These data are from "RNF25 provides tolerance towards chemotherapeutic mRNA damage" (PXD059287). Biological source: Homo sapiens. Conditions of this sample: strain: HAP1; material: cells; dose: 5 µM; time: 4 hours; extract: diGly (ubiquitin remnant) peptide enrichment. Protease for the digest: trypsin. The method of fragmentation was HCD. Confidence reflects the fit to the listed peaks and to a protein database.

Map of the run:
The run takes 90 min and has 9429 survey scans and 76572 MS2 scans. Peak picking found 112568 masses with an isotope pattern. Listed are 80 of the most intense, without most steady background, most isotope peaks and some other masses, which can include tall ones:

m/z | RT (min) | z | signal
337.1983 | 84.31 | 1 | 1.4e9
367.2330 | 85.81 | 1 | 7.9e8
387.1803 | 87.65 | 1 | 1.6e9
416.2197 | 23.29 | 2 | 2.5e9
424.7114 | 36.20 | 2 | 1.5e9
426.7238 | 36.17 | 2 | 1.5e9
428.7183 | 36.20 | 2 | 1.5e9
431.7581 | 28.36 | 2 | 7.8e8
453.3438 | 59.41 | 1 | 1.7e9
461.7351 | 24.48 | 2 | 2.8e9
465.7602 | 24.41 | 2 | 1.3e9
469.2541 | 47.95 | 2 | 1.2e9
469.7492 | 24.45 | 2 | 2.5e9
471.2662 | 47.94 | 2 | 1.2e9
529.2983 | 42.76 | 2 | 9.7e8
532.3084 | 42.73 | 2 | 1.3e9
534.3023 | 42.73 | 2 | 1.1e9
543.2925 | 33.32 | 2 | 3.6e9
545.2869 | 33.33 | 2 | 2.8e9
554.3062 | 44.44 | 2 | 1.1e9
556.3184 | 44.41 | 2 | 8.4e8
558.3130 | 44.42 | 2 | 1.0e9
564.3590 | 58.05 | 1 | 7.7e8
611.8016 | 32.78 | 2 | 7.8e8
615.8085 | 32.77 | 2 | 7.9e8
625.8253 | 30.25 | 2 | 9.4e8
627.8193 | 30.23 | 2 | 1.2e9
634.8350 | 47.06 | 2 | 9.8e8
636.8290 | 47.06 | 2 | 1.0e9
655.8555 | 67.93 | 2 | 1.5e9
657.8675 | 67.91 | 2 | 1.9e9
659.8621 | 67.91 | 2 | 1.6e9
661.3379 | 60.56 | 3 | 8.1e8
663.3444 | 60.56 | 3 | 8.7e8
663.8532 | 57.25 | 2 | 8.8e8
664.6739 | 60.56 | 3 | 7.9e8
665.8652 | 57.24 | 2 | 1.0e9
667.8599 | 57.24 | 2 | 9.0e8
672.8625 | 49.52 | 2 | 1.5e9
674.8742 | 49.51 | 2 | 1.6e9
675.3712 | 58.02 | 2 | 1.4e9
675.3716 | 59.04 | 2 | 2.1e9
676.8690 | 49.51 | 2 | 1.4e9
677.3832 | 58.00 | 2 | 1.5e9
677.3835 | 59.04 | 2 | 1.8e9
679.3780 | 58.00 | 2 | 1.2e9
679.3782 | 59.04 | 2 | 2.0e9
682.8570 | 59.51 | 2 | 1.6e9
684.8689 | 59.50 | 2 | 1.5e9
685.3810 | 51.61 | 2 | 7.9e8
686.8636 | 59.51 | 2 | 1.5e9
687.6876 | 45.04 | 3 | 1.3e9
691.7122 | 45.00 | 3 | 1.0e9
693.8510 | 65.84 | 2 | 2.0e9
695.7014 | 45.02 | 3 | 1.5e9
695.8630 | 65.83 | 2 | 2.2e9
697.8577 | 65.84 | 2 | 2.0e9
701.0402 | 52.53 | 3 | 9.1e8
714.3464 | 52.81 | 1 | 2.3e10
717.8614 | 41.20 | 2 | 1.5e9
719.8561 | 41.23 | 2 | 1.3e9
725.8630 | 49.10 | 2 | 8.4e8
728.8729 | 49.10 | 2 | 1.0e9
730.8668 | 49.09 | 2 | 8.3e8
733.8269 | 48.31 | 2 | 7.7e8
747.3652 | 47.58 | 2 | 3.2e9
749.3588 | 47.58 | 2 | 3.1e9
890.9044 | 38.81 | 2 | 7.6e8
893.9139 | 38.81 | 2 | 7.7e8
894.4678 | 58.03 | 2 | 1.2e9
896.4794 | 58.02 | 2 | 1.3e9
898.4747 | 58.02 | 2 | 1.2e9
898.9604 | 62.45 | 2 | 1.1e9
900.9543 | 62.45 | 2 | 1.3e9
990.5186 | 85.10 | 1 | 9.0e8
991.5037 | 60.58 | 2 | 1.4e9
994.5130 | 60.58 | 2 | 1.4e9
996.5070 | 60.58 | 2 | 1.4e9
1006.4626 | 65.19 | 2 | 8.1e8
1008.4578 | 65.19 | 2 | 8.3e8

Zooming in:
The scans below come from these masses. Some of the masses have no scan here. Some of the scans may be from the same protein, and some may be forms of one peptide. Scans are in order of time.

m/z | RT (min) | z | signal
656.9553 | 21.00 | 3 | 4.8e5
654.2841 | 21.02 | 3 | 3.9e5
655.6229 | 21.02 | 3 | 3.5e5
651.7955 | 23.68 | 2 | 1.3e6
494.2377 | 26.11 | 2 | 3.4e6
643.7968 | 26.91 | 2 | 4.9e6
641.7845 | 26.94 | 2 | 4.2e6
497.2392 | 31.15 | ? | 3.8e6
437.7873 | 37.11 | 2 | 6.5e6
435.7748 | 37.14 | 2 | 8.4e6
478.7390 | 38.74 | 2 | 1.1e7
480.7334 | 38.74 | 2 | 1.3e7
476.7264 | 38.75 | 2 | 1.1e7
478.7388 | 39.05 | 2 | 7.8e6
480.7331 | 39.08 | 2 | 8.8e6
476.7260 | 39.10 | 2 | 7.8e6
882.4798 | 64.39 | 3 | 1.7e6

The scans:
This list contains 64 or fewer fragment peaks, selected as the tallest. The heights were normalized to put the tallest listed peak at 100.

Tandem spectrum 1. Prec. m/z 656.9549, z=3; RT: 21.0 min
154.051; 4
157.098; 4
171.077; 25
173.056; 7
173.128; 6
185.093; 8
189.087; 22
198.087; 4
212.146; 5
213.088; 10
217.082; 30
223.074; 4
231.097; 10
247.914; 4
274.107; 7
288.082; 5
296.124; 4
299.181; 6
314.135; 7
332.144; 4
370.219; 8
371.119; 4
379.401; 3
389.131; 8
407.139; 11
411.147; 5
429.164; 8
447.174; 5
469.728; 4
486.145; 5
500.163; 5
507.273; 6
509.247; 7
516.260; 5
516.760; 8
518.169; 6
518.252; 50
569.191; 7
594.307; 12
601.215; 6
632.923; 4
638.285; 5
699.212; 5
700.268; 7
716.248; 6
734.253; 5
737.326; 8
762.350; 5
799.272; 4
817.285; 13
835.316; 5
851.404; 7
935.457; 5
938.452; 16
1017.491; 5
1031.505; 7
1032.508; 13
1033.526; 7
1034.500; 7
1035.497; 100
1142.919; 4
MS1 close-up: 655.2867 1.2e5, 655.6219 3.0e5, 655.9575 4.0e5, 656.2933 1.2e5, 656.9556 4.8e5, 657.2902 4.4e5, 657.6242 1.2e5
Peak annotations: 1035.497: y10; 518.252: y10++; 217.082: b2; 189.087: a2; 938.452: y9; 817.285: b8-H2O; 594.307: y6; 231.097: int. TE; 213.088: int. TE-H2O; 185.093: int. PS; 389.131: b4; 370.219: y4; 274.107: b3; 314.135: int. PSE; 173.056: int. DG; 851.404: y8; 509.247: y10-H2O++; 507.273: y5; 716.248: b7-H2O; 299.181: y3; 734.253: b7; 486.145: b5-H2O; 447.174: int. DTET; 288.082: int. DGD; 212.146: y2; 1017.491: y10-H2O; 296.124: int. PSE-H2O; 469.728: y9++; 332.144: int. TET; 371.119: b4-H2O; 157.098: int. PS-CO
Proposed sequence: TDGDDTETVPSEQSHASGK[Label:13C(6)15N(2)]
Assignment confidence: near certain
Protein: Ribosome quality control complex subunit TCF25 (TCF25, Q9BQ70)

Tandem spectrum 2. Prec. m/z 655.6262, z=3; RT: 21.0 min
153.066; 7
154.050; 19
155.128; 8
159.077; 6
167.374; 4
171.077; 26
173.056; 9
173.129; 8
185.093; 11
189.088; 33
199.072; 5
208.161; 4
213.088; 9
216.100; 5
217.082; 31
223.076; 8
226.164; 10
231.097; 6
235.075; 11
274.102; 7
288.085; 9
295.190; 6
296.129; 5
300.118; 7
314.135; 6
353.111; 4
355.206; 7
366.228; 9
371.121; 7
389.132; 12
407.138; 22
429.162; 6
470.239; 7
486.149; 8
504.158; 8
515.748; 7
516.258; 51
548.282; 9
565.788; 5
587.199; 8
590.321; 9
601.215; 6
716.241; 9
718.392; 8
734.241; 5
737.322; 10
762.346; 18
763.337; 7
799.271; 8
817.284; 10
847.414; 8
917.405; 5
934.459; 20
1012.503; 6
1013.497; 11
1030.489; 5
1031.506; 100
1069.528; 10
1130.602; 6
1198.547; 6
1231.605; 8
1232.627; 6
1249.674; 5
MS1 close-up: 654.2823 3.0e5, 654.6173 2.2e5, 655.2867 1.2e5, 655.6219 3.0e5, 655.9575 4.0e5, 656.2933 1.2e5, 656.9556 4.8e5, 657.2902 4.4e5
Against scan 1, this peptide measures about 3.99 Da lighter. The peaks in common include scan 1's b2, b3, b4 and b7. Shifted by that mass: scan 1's y2 to 208.161, y3 to 295.190, y4 to 366.228, y6 to 590.321, y8 to 847.414.
Peak annotations: 1031.506: y10; 516.258: y10++; 189.088: a2; 217.082: b2; 934.459: y9; 389.132: b4; 1013.497: y10-H2O; 185.093: int. PS; 817.284: b8-H2O; 716.241: b7-H2O; 590.321: y6; 173.056: int. DG; 288.085: int. DGD; 366.228: y4; 213.088: int. TE-H2O; 587.199: b6-H2O; 1231.605: y12; 847.414: y8; 486.149: b5-H2O; 718.392: y7; 504.158: b5; 371.121: b4-H2O; 274.102: b3; 231.097: int. TE; 314.135: int. PSE; 295.190: y3; 159.077: int. AS; 565.788: y11++; 199.072: b2-H2O; 734.241: b7; 216.100: int. QS; 208.161: y2
Proposed sequence: TDGDDTETVPSEQSHASGK[Label:2H(4)]
Assignment confidence: near certain
Protein: Ribosome quality control complex subunit TCF25 (TCF25, Q9BQ70)

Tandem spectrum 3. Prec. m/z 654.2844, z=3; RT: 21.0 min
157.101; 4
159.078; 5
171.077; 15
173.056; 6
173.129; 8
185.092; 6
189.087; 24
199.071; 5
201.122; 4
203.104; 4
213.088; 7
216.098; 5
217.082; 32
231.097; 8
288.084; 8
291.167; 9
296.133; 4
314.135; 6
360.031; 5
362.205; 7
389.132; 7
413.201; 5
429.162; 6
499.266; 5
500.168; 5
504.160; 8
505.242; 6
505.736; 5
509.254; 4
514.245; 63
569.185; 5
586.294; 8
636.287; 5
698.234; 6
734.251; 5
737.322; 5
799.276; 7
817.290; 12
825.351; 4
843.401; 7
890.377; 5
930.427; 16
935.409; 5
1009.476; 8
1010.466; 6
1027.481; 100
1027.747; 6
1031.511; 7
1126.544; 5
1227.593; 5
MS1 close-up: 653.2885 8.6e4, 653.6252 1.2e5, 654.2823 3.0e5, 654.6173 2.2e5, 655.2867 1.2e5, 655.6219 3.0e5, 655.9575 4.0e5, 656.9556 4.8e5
Against scan 2, this peptide measures about 4.03 Da lighter. The peaks in common include scan 2's b2, b4, b5 and b7. Shifted by that mass: that scan's y3 to 291.167, y4 to 362.205, y6 to 586.294, y8 to 843.401, y9 to 930.427.
Peak annotations: 1027.481: y10; 514.245: y10++; 217.082: b2; 189.087: a2; 930.427: y9; 817.290: b8-H2O; 291.167: y3; 231.097: int. TE; 586.294: y6; 288.084: int. DGD; 173.129: int. TV-CO; 1009.476: y10-H2O; 504.160: b5; 213.088: int. TE-H2O; 389.132: b4; 362.205: y4; 843.401: y8; 173.056: int. DG; 314.135: int. PSE; 185.092: int. PS; 505.242: y10-H2O++; 1010.466: y10-NH3; 499.266: y5; 1126.544: y11; 505.736: y10-NH3++; 734.251: b7; 159.078: int. AS; 413.201: y8-H2O++; 216.098: int. QS; 1227.593: y12; 199.071: b2-H2O; 203.104: int. TE-CO; 201.122: int. TV
Proposed sequence: TDGDDTETVPSEQSHASGK
Assignment confidence: near certain
Protein: Ribosome quality control complex subunit TCF25 (TCF25, Q9BQ70)

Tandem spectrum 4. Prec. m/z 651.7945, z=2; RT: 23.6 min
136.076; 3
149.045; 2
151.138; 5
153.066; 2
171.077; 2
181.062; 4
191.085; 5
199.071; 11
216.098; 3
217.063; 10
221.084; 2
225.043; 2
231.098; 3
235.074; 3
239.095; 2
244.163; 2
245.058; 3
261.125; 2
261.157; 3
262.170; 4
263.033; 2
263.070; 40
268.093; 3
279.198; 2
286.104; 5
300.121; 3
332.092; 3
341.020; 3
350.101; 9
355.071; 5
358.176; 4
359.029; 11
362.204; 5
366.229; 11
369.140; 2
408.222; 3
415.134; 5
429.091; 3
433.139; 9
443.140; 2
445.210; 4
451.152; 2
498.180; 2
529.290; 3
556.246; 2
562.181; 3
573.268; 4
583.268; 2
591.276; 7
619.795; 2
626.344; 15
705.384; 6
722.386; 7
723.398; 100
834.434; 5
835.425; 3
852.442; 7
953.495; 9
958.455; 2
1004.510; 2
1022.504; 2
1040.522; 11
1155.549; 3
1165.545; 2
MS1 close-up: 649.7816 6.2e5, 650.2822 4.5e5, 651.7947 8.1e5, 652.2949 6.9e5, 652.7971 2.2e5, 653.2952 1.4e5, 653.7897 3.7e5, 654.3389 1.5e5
Peak annotations: 723.398: y6; 263.070: b2; 626.344: y5; 199.071: b2-CH4SO; 1040.522: y9; 366.229: y3; 350.101: b3; 953.495: y8; 433.139: b4-H2O; 852.442: y7; 705.384: y6-H2O; 834.434: y7-H2O; 362.204: y6++; 286.104: b3-CH4SO; 151.138: y1; 573.268: int. PPYSQ; 262.170: y2-NH3; 358.176: int. PPY; 445.210: int. PPYS; 231.098: int. TE; 562.181: b5-H2O; 529.290: y4; 1155.549: y10; 332.092: b3-H2O; 245.058: b2-H2O; 216.098: int. SQ; 235.074: a2; 136.076: imm Y; 1022.504: y9-H2O; 619.795: prec-CH4SO++; 279.198: y2; 261.125: int. PY; 451.152: b4
Proposed sequence: M[Oxidation]DSTEPPYSQK[Label:2H(4)]
Assignment confidence: near certain
Protein: Elongation factor 1-alpha 1 (EEF1A1, P68104) (or a close relative)

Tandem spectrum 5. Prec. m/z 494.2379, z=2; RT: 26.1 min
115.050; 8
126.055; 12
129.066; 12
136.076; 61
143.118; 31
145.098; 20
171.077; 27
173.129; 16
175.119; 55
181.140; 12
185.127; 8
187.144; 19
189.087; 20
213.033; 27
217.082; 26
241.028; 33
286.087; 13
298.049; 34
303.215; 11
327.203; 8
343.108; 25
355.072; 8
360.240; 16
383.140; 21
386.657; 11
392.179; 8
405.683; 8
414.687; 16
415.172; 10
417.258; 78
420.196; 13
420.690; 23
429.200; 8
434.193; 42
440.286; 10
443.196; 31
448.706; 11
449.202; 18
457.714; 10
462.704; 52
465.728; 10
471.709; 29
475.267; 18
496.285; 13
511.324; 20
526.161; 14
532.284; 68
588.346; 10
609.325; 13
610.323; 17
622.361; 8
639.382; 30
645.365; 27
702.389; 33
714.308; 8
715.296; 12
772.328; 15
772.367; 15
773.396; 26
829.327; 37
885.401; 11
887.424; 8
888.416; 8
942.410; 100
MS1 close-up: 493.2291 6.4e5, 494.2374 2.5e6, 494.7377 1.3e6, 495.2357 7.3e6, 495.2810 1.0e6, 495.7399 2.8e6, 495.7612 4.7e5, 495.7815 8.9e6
Peak annotations: 417.258: y2; 532.284: y3; 175.119: y1; 702.389: y5; 645.365: y4; 343.108: b3; 286.087: b2
Proposed sequence: C[+125.0477]GGIDK[+114.0429]R
Assignment confidence: very likely
Protein: Elongation factor 1-alpha 1 (EEF1A1, P68104) (or a close relative)

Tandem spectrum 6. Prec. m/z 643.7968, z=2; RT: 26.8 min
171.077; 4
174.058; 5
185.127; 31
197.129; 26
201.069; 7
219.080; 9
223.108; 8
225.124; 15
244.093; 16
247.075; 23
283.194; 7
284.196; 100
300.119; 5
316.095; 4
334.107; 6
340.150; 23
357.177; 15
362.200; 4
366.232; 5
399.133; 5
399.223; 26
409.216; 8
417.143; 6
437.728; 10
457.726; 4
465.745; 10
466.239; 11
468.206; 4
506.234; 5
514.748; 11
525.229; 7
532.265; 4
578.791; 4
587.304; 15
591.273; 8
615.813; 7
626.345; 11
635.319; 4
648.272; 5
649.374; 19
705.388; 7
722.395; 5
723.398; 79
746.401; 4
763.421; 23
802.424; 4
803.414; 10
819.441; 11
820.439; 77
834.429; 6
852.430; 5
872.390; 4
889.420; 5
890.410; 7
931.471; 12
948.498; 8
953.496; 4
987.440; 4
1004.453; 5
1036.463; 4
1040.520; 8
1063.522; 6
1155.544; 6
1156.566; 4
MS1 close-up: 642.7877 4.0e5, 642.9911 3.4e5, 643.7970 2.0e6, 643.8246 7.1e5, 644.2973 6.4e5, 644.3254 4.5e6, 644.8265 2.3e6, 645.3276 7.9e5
Compared with scan 4, the neutral mass is about 16.00 Da lighter. Recurring here: that scan's y3, y5, y6, y6++, y7, y8, y9 and y10. Shifted by that mass: that scan's b2 to 247.075, b3 to 334.107.
Peak annotations: 723.398: y6; 247.075: b2; 626.345: y5; 219.080: a2; 1040.520: y9; 705.388: y6-H2O; 1155.544: y10; 417.143: b4-H2O; 834.429: y7-H2O; 334.107: b3; 366.232: y3; 852.430: y7; 362.200: y6++; 316.095: b3-H2O; 953.496: y8
Proposed sequence: MDSTEPPYSQK[Label:2H(4)]
Assignment confidence: near certain
Protein: Elongation factor 1-alpha 1 (EEF1A1, P68104) (or a close relative)

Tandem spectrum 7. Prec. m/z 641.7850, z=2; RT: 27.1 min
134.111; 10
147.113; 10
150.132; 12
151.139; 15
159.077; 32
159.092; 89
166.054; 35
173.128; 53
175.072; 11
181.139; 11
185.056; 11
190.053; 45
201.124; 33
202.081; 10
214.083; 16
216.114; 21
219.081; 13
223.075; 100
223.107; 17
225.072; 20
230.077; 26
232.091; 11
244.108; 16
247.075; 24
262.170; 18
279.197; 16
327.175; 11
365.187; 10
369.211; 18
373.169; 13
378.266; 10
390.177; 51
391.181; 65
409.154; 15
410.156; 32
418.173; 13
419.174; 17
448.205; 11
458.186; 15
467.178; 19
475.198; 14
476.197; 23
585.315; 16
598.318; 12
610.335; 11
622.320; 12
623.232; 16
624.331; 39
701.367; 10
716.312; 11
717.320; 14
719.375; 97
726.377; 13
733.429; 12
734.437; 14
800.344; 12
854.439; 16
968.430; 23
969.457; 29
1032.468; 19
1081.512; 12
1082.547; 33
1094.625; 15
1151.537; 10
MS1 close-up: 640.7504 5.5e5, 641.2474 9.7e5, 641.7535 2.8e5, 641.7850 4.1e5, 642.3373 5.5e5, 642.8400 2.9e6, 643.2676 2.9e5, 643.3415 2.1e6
Relative to scan 6, the neutral mass is about 4.02 Da lighter. The peaks in common include scan 6's b2. Shifted by that mass: scan 6's y5 to 622.320, y6 to 719.375.
Peak annotations: 719.375: y6; 247.075: b2; 219.081: a2; 622.320: y5; 701.367: y6-H2O; 147.113: y1
Proposed sequence: MDSTEPPYSQK
Assignment confidence: very likely
Protein: Elongation factor 1-alpha 1 (EEF1A1, P68104) (or a close relative)

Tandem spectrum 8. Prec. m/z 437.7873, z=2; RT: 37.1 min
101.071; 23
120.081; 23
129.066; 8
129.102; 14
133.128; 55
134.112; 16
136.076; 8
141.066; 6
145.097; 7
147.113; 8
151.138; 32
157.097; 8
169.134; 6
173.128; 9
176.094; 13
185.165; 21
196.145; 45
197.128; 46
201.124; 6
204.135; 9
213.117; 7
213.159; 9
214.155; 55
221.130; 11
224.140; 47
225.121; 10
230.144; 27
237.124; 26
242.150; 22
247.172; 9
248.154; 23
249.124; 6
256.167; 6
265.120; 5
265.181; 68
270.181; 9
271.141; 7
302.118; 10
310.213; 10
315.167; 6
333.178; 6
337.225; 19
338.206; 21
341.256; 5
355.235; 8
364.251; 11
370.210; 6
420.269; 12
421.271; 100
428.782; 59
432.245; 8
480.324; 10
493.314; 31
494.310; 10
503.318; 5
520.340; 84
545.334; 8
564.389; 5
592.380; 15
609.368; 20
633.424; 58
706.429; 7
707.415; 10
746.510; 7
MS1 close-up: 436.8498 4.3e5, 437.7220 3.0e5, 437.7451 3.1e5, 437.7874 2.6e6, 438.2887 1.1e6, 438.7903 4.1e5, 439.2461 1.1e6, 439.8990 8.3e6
Peak annotations: 421.271: y4; 520.340: y5; 265.181: y2; 428.782: prec-H2O++; 633.424: y6; 214.155: a2; 133.128: y1-H2O; 224.140: b2-H2O; 151.138: y1; 493.314: b5-H2O; 101.071: a1; 248.154: y2-NH3; 242.150: b2; 185.165: int. IV-CO; 338.206: b3-NH3; 337.225: b3-H2O; 134.112: y1-NH3; 592.380: b6-H2O; 129.102: int. VG-CO; 364.251: y3; 225.121: b2-NH3; 707.415: b7-NH3; 213.159: int. IV; 270.181: int. IVG; 247.172: y2-H2O; 157.097: int. VG; 355.235: b3; 746.510: y7; 706.429: b7-H2O; 271.141: int. GVN; 370.210: int. VGVN; 256.167: int. VGV; 503.318: y5-NH3
Proposed sequence: QLIVGVNK[Label:2H(4)]
Assignment confidence: very likely
Next best: QILVGVNK[Label:2H(4)] (long shot)
The sequence fits with Ile and with Leu.
Protein: Elongation factor 1-alpha 1 (EEF1A1, P68104) (or a close relative)

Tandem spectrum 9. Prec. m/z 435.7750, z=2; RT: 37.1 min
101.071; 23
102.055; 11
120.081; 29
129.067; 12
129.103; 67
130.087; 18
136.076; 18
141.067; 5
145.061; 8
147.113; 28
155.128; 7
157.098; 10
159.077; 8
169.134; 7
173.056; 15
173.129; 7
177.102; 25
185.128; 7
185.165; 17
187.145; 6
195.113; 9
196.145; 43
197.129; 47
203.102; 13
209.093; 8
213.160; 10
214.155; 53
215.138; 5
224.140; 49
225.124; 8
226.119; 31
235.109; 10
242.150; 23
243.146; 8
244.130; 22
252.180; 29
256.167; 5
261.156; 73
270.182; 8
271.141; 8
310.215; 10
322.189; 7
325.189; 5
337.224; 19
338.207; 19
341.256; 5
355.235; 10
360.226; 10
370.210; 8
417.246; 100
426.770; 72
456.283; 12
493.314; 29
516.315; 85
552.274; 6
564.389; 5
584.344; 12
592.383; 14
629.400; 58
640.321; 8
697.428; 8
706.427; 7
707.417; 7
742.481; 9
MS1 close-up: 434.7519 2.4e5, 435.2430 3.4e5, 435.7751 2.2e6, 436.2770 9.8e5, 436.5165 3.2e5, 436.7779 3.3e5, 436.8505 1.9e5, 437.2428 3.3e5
Relative to scan 8, the neutral mass is about 4.02 Da lighter. Recurring here: that scan's b2 and b3. Shifted by that mass: scan 8's y1 to 147.113, y2 to 261.156, y3 to 360.226, y4 to 417.246, y5 to 516.315.
Peak annotations: 417.246: y4; 516.315: y5; 261.156: y2; 426.770: prec-H2O++; 129.103: y1-H2O; 629.400: y6; 214.155: a2; 224.140: b2-H2O; 493.314: b5-H2O; 147.113: y1; 101.071: a1; 242.150: b2; 244.130: y2-NH3; 337.224: b3-H2O; 338.207: b3-NH3; 130.087: y1-NH3; 185.165: int. IV-CO; 592.383: b6-H2O; 355.235: b3; 157.098: int. VG; 360.226: y3; 213.160: int. IV; 742.481: y7; 271.141: int. GVN; 225.124: b2-NH3; 270.182: int. IVG; 370.210: int. VGVN; 243.146: y2-H2O; 707.417: b7-NH3; 706.427: b7-H2O; 256.167: int. VGV
Proposed sequence: QLIVGVNK
Assignment confidence: very likely
Next best: QILVGVNK (long shot)
The sequence fits with Ile and with Leu.
Protein: Elongation factor 1-alpha 1 (EEF1A1, P68104) (or a close relative)

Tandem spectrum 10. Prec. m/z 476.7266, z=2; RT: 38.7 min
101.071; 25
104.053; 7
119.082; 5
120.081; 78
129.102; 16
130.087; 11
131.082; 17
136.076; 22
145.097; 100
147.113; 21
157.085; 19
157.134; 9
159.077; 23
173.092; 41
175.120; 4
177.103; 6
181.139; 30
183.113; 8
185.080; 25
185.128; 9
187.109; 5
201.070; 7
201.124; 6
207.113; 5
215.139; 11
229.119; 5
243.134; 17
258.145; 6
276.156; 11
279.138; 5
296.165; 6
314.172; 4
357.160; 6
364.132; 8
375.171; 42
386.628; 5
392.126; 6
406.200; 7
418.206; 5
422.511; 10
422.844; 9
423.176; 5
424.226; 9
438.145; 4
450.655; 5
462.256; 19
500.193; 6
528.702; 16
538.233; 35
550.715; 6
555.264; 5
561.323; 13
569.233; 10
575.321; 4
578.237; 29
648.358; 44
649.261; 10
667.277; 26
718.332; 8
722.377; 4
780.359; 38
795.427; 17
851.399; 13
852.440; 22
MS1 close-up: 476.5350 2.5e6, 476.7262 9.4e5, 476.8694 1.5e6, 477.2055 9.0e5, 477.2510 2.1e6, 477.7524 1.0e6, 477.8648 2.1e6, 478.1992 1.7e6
Peak annotations: 145.097: a2; 375.171: y2; 173.092: b2; 780.359: y5; 538.233: y3; 667.277: y4; 136.076: imm Y; 147.113: y1; 129.102: y1-H2O; 851.399: y6; 130.087: y1-NH3; 649.261: y4-H2O; 406.200: int. LEY; 357.160: y2-H2O; 314.172: int. ALE
Proposed sequence: TALEYC[+125.0477]K
Assignment confidence: very likely
Protein: Ribosome quality control complex subunit TCF25 (TCF25, Q9BQ70)
Looks chimeric with: TGFSVSVEK (2+), giving 159.077: b2; 276.156: y2; 462.256: y4; 561.323: y5; 648.358: y6; 795.427: y7

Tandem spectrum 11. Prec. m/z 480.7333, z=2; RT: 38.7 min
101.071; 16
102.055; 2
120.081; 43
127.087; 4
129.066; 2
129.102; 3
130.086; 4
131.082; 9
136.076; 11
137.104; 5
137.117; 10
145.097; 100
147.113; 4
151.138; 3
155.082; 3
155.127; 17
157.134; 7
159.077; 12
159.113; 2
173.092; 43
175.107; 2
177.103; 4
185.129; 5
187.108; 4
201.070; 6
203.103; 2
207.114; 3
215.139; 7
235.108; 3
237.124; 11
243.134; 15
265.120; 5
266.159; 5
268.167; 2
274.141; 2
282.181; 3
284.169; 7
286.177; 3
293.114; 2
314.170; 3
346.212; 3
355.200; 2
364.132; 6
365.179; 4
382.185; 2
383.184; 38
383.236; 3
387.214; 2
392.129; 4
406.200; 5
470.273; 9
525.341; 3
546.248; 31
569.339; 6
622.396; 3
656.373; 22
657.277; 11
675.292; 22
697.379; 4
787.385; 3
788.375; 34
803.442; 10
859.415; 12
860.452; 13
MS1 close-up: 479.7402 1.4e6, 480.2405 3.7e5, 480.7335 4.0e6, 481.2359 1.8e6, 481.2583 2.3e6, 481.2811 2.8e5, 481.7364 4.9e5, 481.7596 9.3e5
Compared with scan 10, the neutral mass is about 8.01 Da heavier. Shared peaks include that scan's b2. Moved by the same mass: that scan's y1 to 155.127, y2 to 383.184, y3 to 546.248, y4 to 675.292, y5 to 788.375.
Peak annotations: 145.097: a2; 173.092: b2; 383.184: y2; 788.375: y5; 546.248: y3; 675.292: y4; 155.127: y1; 243.134: int. LE; 859.415: y6; 657.277: y4-H2O; 136.076: imm Y; 137.117: y1-H2O; 215.139: int. LE-CO; 157.134: int. AL-CO; 364.132: int. YC[+125.0477]-CO; 406.200: int. LEY; 185.129: int. AL; 265.120: int. EY-CO; 392.129: int. YC[+125.0477]; 286.177: b3; 155.082: b2-H2O; 314.170: int. ALE; 102.055: imm E; 293.114: int. EY; 268.167: b3-H2O
Proposed sequence: TALEYC[+125.0477]K[+8.0142]
Assignment confidence: very likely
Protein: Ribosome quality control complex subunit TCF25 (TCF25, Q9BQ70)

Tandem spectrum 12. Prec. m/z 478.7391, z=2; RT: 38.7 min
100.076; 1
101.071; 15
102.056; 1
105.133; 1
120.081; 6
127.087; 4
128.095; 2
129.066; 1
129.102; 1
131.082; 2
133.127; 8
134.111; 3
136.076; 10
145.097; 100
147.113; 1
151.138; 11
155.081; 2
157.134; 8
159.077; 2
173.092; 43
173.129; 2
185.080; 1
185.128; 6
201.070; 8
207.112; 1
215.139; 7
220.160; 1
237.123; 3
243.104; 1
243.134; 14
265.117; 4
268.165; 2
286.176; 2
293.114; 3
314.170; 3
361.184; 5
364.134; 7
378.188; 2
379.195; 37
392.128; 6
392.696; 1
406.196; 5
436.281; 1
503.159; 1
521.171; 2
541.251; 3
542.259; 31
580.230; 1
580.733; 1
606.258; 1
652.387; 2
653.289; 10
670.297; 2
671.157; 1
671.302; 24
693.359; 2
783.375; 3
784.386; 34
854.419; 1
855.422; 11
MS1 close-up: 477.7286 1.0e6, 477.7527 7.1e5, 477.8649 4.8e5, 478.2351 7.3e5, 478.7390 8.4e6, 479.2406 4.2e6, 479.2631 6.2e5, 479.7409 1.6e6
Compared with scan 10, this peptide measures about 4.02 Da heavier. Recurring here: that scan's b2. Shifted by that mass: that scan's y1 to 151.138, y2 to 379.195, y3 to 542.259, y4 to 671.302, y5 to 784.386.
Peak annotations: 145.097: a2; 173.092: b2; 379.195: y2; 784.386: y5; 542.259: y3; 671.302: y4; 243.134: int. LE; 855.422: y6; 151.138: y1; 653.289: y4-H2O; 136.076: imm Y; 133.127: y1-H2O; 157.134: int. AL-CO; 215.139: int. LE-CO; 364.134: int. YC[+125.0477]-CO; 185.128: int. AL; 392.128: int. YC[+125.0477]; 406.196: int. LEY; 361.184: y2-H2O; 265.117: int. EY-CO; 134.111: y1-NH3; 314.170: int. ALE; 293.114: int. EY; 286.176: b3; 155.081: b2-H2O; 521.171: int. EYC[+125.0477]; 268.165: b3-H2O; 503.159: int. EYC[+125.0477]-H2O; 392.696: y5++; 102.056: imm E
Proposed sequence: TALEYC[+125.0477]K[+4.0251]
Assignment confidence: very likely
Protein: Ribosome quality control complex subunit TCF25 (TCF25, Q9BQ70)

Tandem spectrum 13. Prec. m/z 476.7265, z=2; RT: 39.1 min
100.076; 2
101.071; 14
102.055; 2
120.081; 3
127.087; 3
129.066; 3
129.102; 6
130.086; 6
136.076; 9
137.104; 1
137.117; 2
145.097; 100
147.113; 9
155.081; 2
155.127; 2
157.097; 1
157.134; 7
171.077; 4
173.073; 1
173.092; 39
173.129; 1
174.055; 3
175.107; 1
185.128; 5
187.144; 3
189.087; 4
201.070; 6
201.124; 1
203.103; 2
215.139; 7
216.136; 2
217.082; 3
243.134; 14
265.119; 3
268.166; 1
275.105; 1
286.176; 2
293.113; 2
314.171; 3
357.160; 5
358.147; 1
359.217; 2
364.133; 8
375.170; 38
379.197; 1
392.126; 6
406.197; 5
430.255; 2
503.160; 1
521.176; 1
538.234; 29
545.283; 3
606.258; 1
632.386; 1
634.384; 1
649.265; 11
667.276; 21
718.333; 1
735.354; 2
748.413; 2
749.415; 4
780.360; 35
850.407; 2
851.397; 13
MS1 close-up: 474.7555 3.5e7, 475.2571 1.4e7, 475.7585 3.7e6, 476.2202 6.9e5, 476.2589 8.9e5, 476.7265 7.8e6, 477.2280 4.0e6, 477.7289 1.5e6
The same precursor as scan 10 and at about the same time. Recurring here: scan 10's b2, y1, y2, y3, y4, y5 and y6.
Peak annotations: 145.097: a2; 173.092: b2; 375.170: y2; 780.360: y5; 538.234: y3; 667.276: y4; 243.134: int. LE; 851.397: y6; 649.265: y4-H2O; 147.113: y1; 136.076: imm Y; 364.133: int. YC[+125.0477]-CO; 215.139: int. LE-CO; 157.134: int. AL-CO; 130.086: y1-NH3; 392.126: int. YC[+125.0477]; 129.102: y1-H2O; 357.160: y2-H2O; 406.197: int. LEY; 185.128: int. AL; 314.171: int. ALE; 265.119: int. EY-CO; 293.113: int. EY; 155.081: b2-H2O; 286.176: b3; 102.055: imm E; 358.147: y2-NH3; 268.166: b3-H2O; 275.105: int. EY-H2O
Proposed sequence: TALEYC[+125.0477]K
Assignment confidence: very likely
Protein: Ribosome quality control complex subunit TCF25 (TCF25, Q9BQ70)

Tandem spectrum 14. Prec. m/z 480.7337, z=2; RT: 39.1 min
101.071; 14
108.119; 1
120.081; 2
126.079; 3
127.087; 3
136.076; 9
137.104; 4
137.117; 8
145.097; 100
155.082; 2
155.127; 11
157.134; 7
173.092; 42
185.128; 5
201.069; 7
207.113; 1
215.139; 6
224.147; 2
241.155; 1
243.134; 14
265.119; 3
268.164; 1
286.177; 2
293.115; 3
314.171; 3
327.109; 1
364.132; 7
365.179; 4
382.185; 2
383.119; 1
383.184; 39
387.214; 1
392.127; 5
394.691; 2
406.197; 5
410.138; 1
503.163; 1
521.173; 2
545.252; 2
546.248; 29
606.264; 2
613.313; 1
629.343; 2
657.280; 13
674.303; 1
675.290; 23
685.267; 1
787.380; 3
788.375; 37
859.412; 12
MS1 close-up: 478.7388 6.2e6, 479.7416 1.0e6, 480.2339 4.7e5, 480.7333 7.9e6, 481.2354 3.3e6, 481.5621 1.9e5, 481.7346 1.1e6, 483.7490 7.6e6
Same precursor as scan 11 and at about the same time. Recurring here: scan 11's b2, b3, y1, y2, y3, y4, y5 and y6.
Peak annotations: 145.097: a2; 173.092: b2; 383.184: y2; 788.375: y5; 546.248: y3; 675.290: y4; 243.134: int. LE; 657.280: y4-H2O; 859.412: y6; 155.127: y1; 136.076: imm Y; 137.117: y1-H2O; 364.132: int. YC[+125.0477]-CO; 157.134: int. AL-CO; 215.139: int. LE-CO; 185.128: int. AL; 406.197: int. LEY; 392.127: int. YC[+125.0477]; 265.119: int. EY-CO; 293.115: int. EY; 314.171: int. ALE; 155.082: b2-H2O; 286.177: b3; 394.691: y5++; 521.173: int. EYC[+125.0477]; 503.163: int. EYC[+125.0477]-H2O; 268.164: b3-H2O
Proposed sequence: TALEYC[+125.0477]K[+8.0142]
Assignment confidence: very likely
Protein: Ribosome quality control complex subunit TCF25 (TCF25, Q9BQ70)

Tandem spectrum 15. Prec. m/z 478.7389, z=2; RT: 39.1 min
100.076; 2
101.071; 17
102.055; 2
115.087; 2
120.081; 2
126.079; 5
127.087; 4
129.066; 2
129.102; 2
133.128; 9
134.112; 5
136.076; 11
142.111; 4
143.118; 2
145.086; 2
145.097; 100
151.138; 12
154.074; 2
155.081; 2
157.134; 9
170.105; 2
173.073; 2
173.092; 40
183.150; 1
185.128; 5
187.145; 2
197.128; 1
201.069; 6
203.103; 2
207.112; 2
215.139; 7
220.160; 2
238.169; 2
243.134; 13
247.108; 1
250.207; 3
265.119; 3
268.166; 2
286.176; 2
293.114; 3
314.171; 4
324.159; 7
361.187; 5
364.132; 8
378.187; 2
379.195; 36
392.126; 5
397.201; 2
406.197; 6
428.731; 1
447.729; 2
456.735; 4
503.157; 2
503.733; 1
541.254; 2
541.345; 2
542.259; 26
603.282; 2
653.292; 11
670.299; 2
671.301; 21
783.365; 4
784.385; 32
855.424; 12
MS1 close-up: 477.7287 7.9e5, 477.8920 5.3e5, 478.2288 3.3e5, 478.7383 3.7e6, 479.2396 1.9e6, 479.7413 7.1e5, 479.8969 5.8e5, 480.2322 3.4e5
Same precursor as scan 12 and at about the same time. The peaks in common include that scan's b2, b3, y1, y2, y3, y4, y5 and y6.
Peak annotations: 145.097: a2; 173.092: b2; 379.195: y2; 784.385: y5; 542.259: y3; 671.301: y4; 243.134: int. LE; 855.424: y6; 151.138: y1; 136.076: imm Y; 653.292: y4-H2O; 133.128: y1-H2O; 157.134: int. AL-CO; 364.132: int. YC[+125.0477]-CO; 215.139: int. LE-CO; 406.197: int. LEY; 392.126: int. YC[+125.0477]; 185.128: int. AL; 361.187: y2-H2O; 134.112: y1-NH3; 314.171: int. ALE; 265.119: int. EY-CO; 293.114: int. EY; 155.081: b2-H2O; 268.166: b3-H2O; 102.055: imm E; 286.176: b3
Proposed sequence: TALEYC[+125.0477]K[+4.0251]
Assignment confidence: very likely
Protein: Ribosome quality control complex subunit TCF25 (TCF25, Q9BQ70)

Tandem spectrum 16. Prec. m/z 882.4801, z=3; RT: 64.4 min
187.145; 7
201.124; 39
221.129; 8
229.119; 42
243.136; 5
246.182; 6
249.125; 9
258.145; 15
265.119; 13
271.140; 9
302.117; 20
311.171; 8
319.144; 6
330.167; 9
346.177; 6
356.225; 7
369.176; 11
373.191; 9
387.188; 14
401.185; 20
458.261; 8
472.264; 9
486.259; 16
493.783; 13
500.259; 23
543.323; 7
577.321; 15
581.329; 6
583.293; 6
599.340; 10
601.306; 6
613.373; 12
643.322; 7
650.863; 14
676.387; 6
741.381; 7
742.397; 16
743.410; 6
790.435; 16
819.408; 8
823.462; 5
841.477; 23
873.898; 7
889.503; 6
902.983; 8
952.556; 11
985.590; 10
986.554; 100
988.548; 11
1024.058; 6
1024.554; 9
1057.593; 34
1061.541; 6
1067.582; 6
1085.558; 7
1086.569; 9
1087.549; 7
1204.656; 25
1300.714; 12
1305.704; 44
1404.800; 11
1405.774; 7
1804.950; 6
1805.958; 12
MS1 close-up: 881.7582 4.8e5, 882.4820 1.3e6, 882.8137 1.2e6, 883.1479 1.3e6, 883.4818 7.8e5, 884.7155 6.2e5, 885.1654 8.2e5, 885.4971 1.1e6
Peak annotations: 986.554: y9; 1305.704: y12; 229.119: b2; 201.124: a2; 1057.593: y10; 1204.656: y11; 841.477: b7; 500.259: int. PGM[Oxidation]VV; 401.185: int. PGM[Oxidation]V; 302.117: int. PGM[Oxidation]; 790.435: y7; 486.259: b5; 258.145: int. TGV; 577.321: y5; 387.188: b4; 493.783: y9++; 1805.958: y17 13C; 1404.800: y13; 369.176: b4-H2O; 599.340: b6; 330.167: b3; 1024.554: y18++ 13C; 249.125: int. TF; 311.171: int. PVN; 221.129: int. TF-CO; 902.983: y17++; 458.261: y4-H2O; 1024.058: y18++; 1804.950: y17; 601.306: int. PGM[Oxidation]VVT; 889.503: y8; 246.182: y2; 743.410: y14-H2O++; 676.387: y6; 581.329: b6-H2O; 823.462: b7-H2O
Proposed sequence: VETGVLK[GG]PGM[Oxidation]VVTFAPVNVTTEVK
Assignment confidence: near certain
Protein: Elongation factor 1-alpha 1 (EEF1A1, P68104) (or a close relative)

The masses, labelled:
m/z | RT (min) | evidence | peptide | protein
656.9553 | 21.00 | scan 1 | TDGDDTETVPSEQSHASGK[Label:13C(6)15N(2)] | TCF25
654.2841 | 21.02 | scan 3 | TDGDDTETVPSEQSHASGK | TCF25
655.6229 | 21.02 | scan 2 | TDGDDTETVPSEQSHASGK[Label:2H(4)] | TCF25
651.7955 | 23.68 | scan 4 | M[Oxidation]DSTEPPYSQK[Label:2H(4)] | EEF1A1 (or a close relative)
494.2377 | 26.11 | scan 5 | C[+125.0477]GGIDK[+114.0429]R | EEF1A1 (or a close relative)
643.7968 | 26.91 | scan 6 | MDSTEPPYSQK[Label:2H(4)] | EEF1A1 (or a close relative)
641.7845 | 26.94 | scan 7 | MDSTEPPYSQK | EEF1A1 (or a close relative)
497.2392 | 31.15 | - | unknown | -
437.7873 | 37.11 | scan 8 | QLIVGVNK[Label:2H(4)] | EEF1A1 (or a close relative)
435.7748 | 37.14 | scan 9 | QLIVGVNK | EEF1A1 (or a close relative)
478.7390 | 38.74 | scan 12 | TALEYC[+125.0477]K[+4.0251] | TCF25
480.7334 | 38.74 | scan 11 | TALEYC[+125.0477]K[+8.0142] | TCF25
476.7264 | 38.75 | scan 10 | TALEYC[+125.0477]K | TCF25
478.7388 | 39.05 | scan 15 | TALEYC[+125.0477]K[+4.0251] | TCF25
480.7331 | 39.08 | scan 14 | TALEYC[+125.0477]K[+8.0142] | TCF25
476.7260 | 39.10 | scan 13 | TALEYC[+125.0477]K | TCF25
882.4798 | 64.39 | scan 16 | VETGVLK[GG]PGM[Oxidation]VVTFAPVNVTTEVK | EEF1A1 (or a close relative)

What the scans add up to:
- Scans 1, 2, 3, 10, 11, 12, 13, 14 and 15: 2 peptides of Ribosome quality control complex subunit TCF25 (TCF25, Q9BQ70). These scans cover residues 106-124 and 362-368 of its 676 residues.
- Scans 4, 5, 6, 7, 8, 9 and 16: 4 peptides of Elongation factor 1-alpha 1 (EEF1A1, P68104). These scans cover residues 31-37, 147-165 and 267-290 of its 462 residues. Each could also come from a close relative.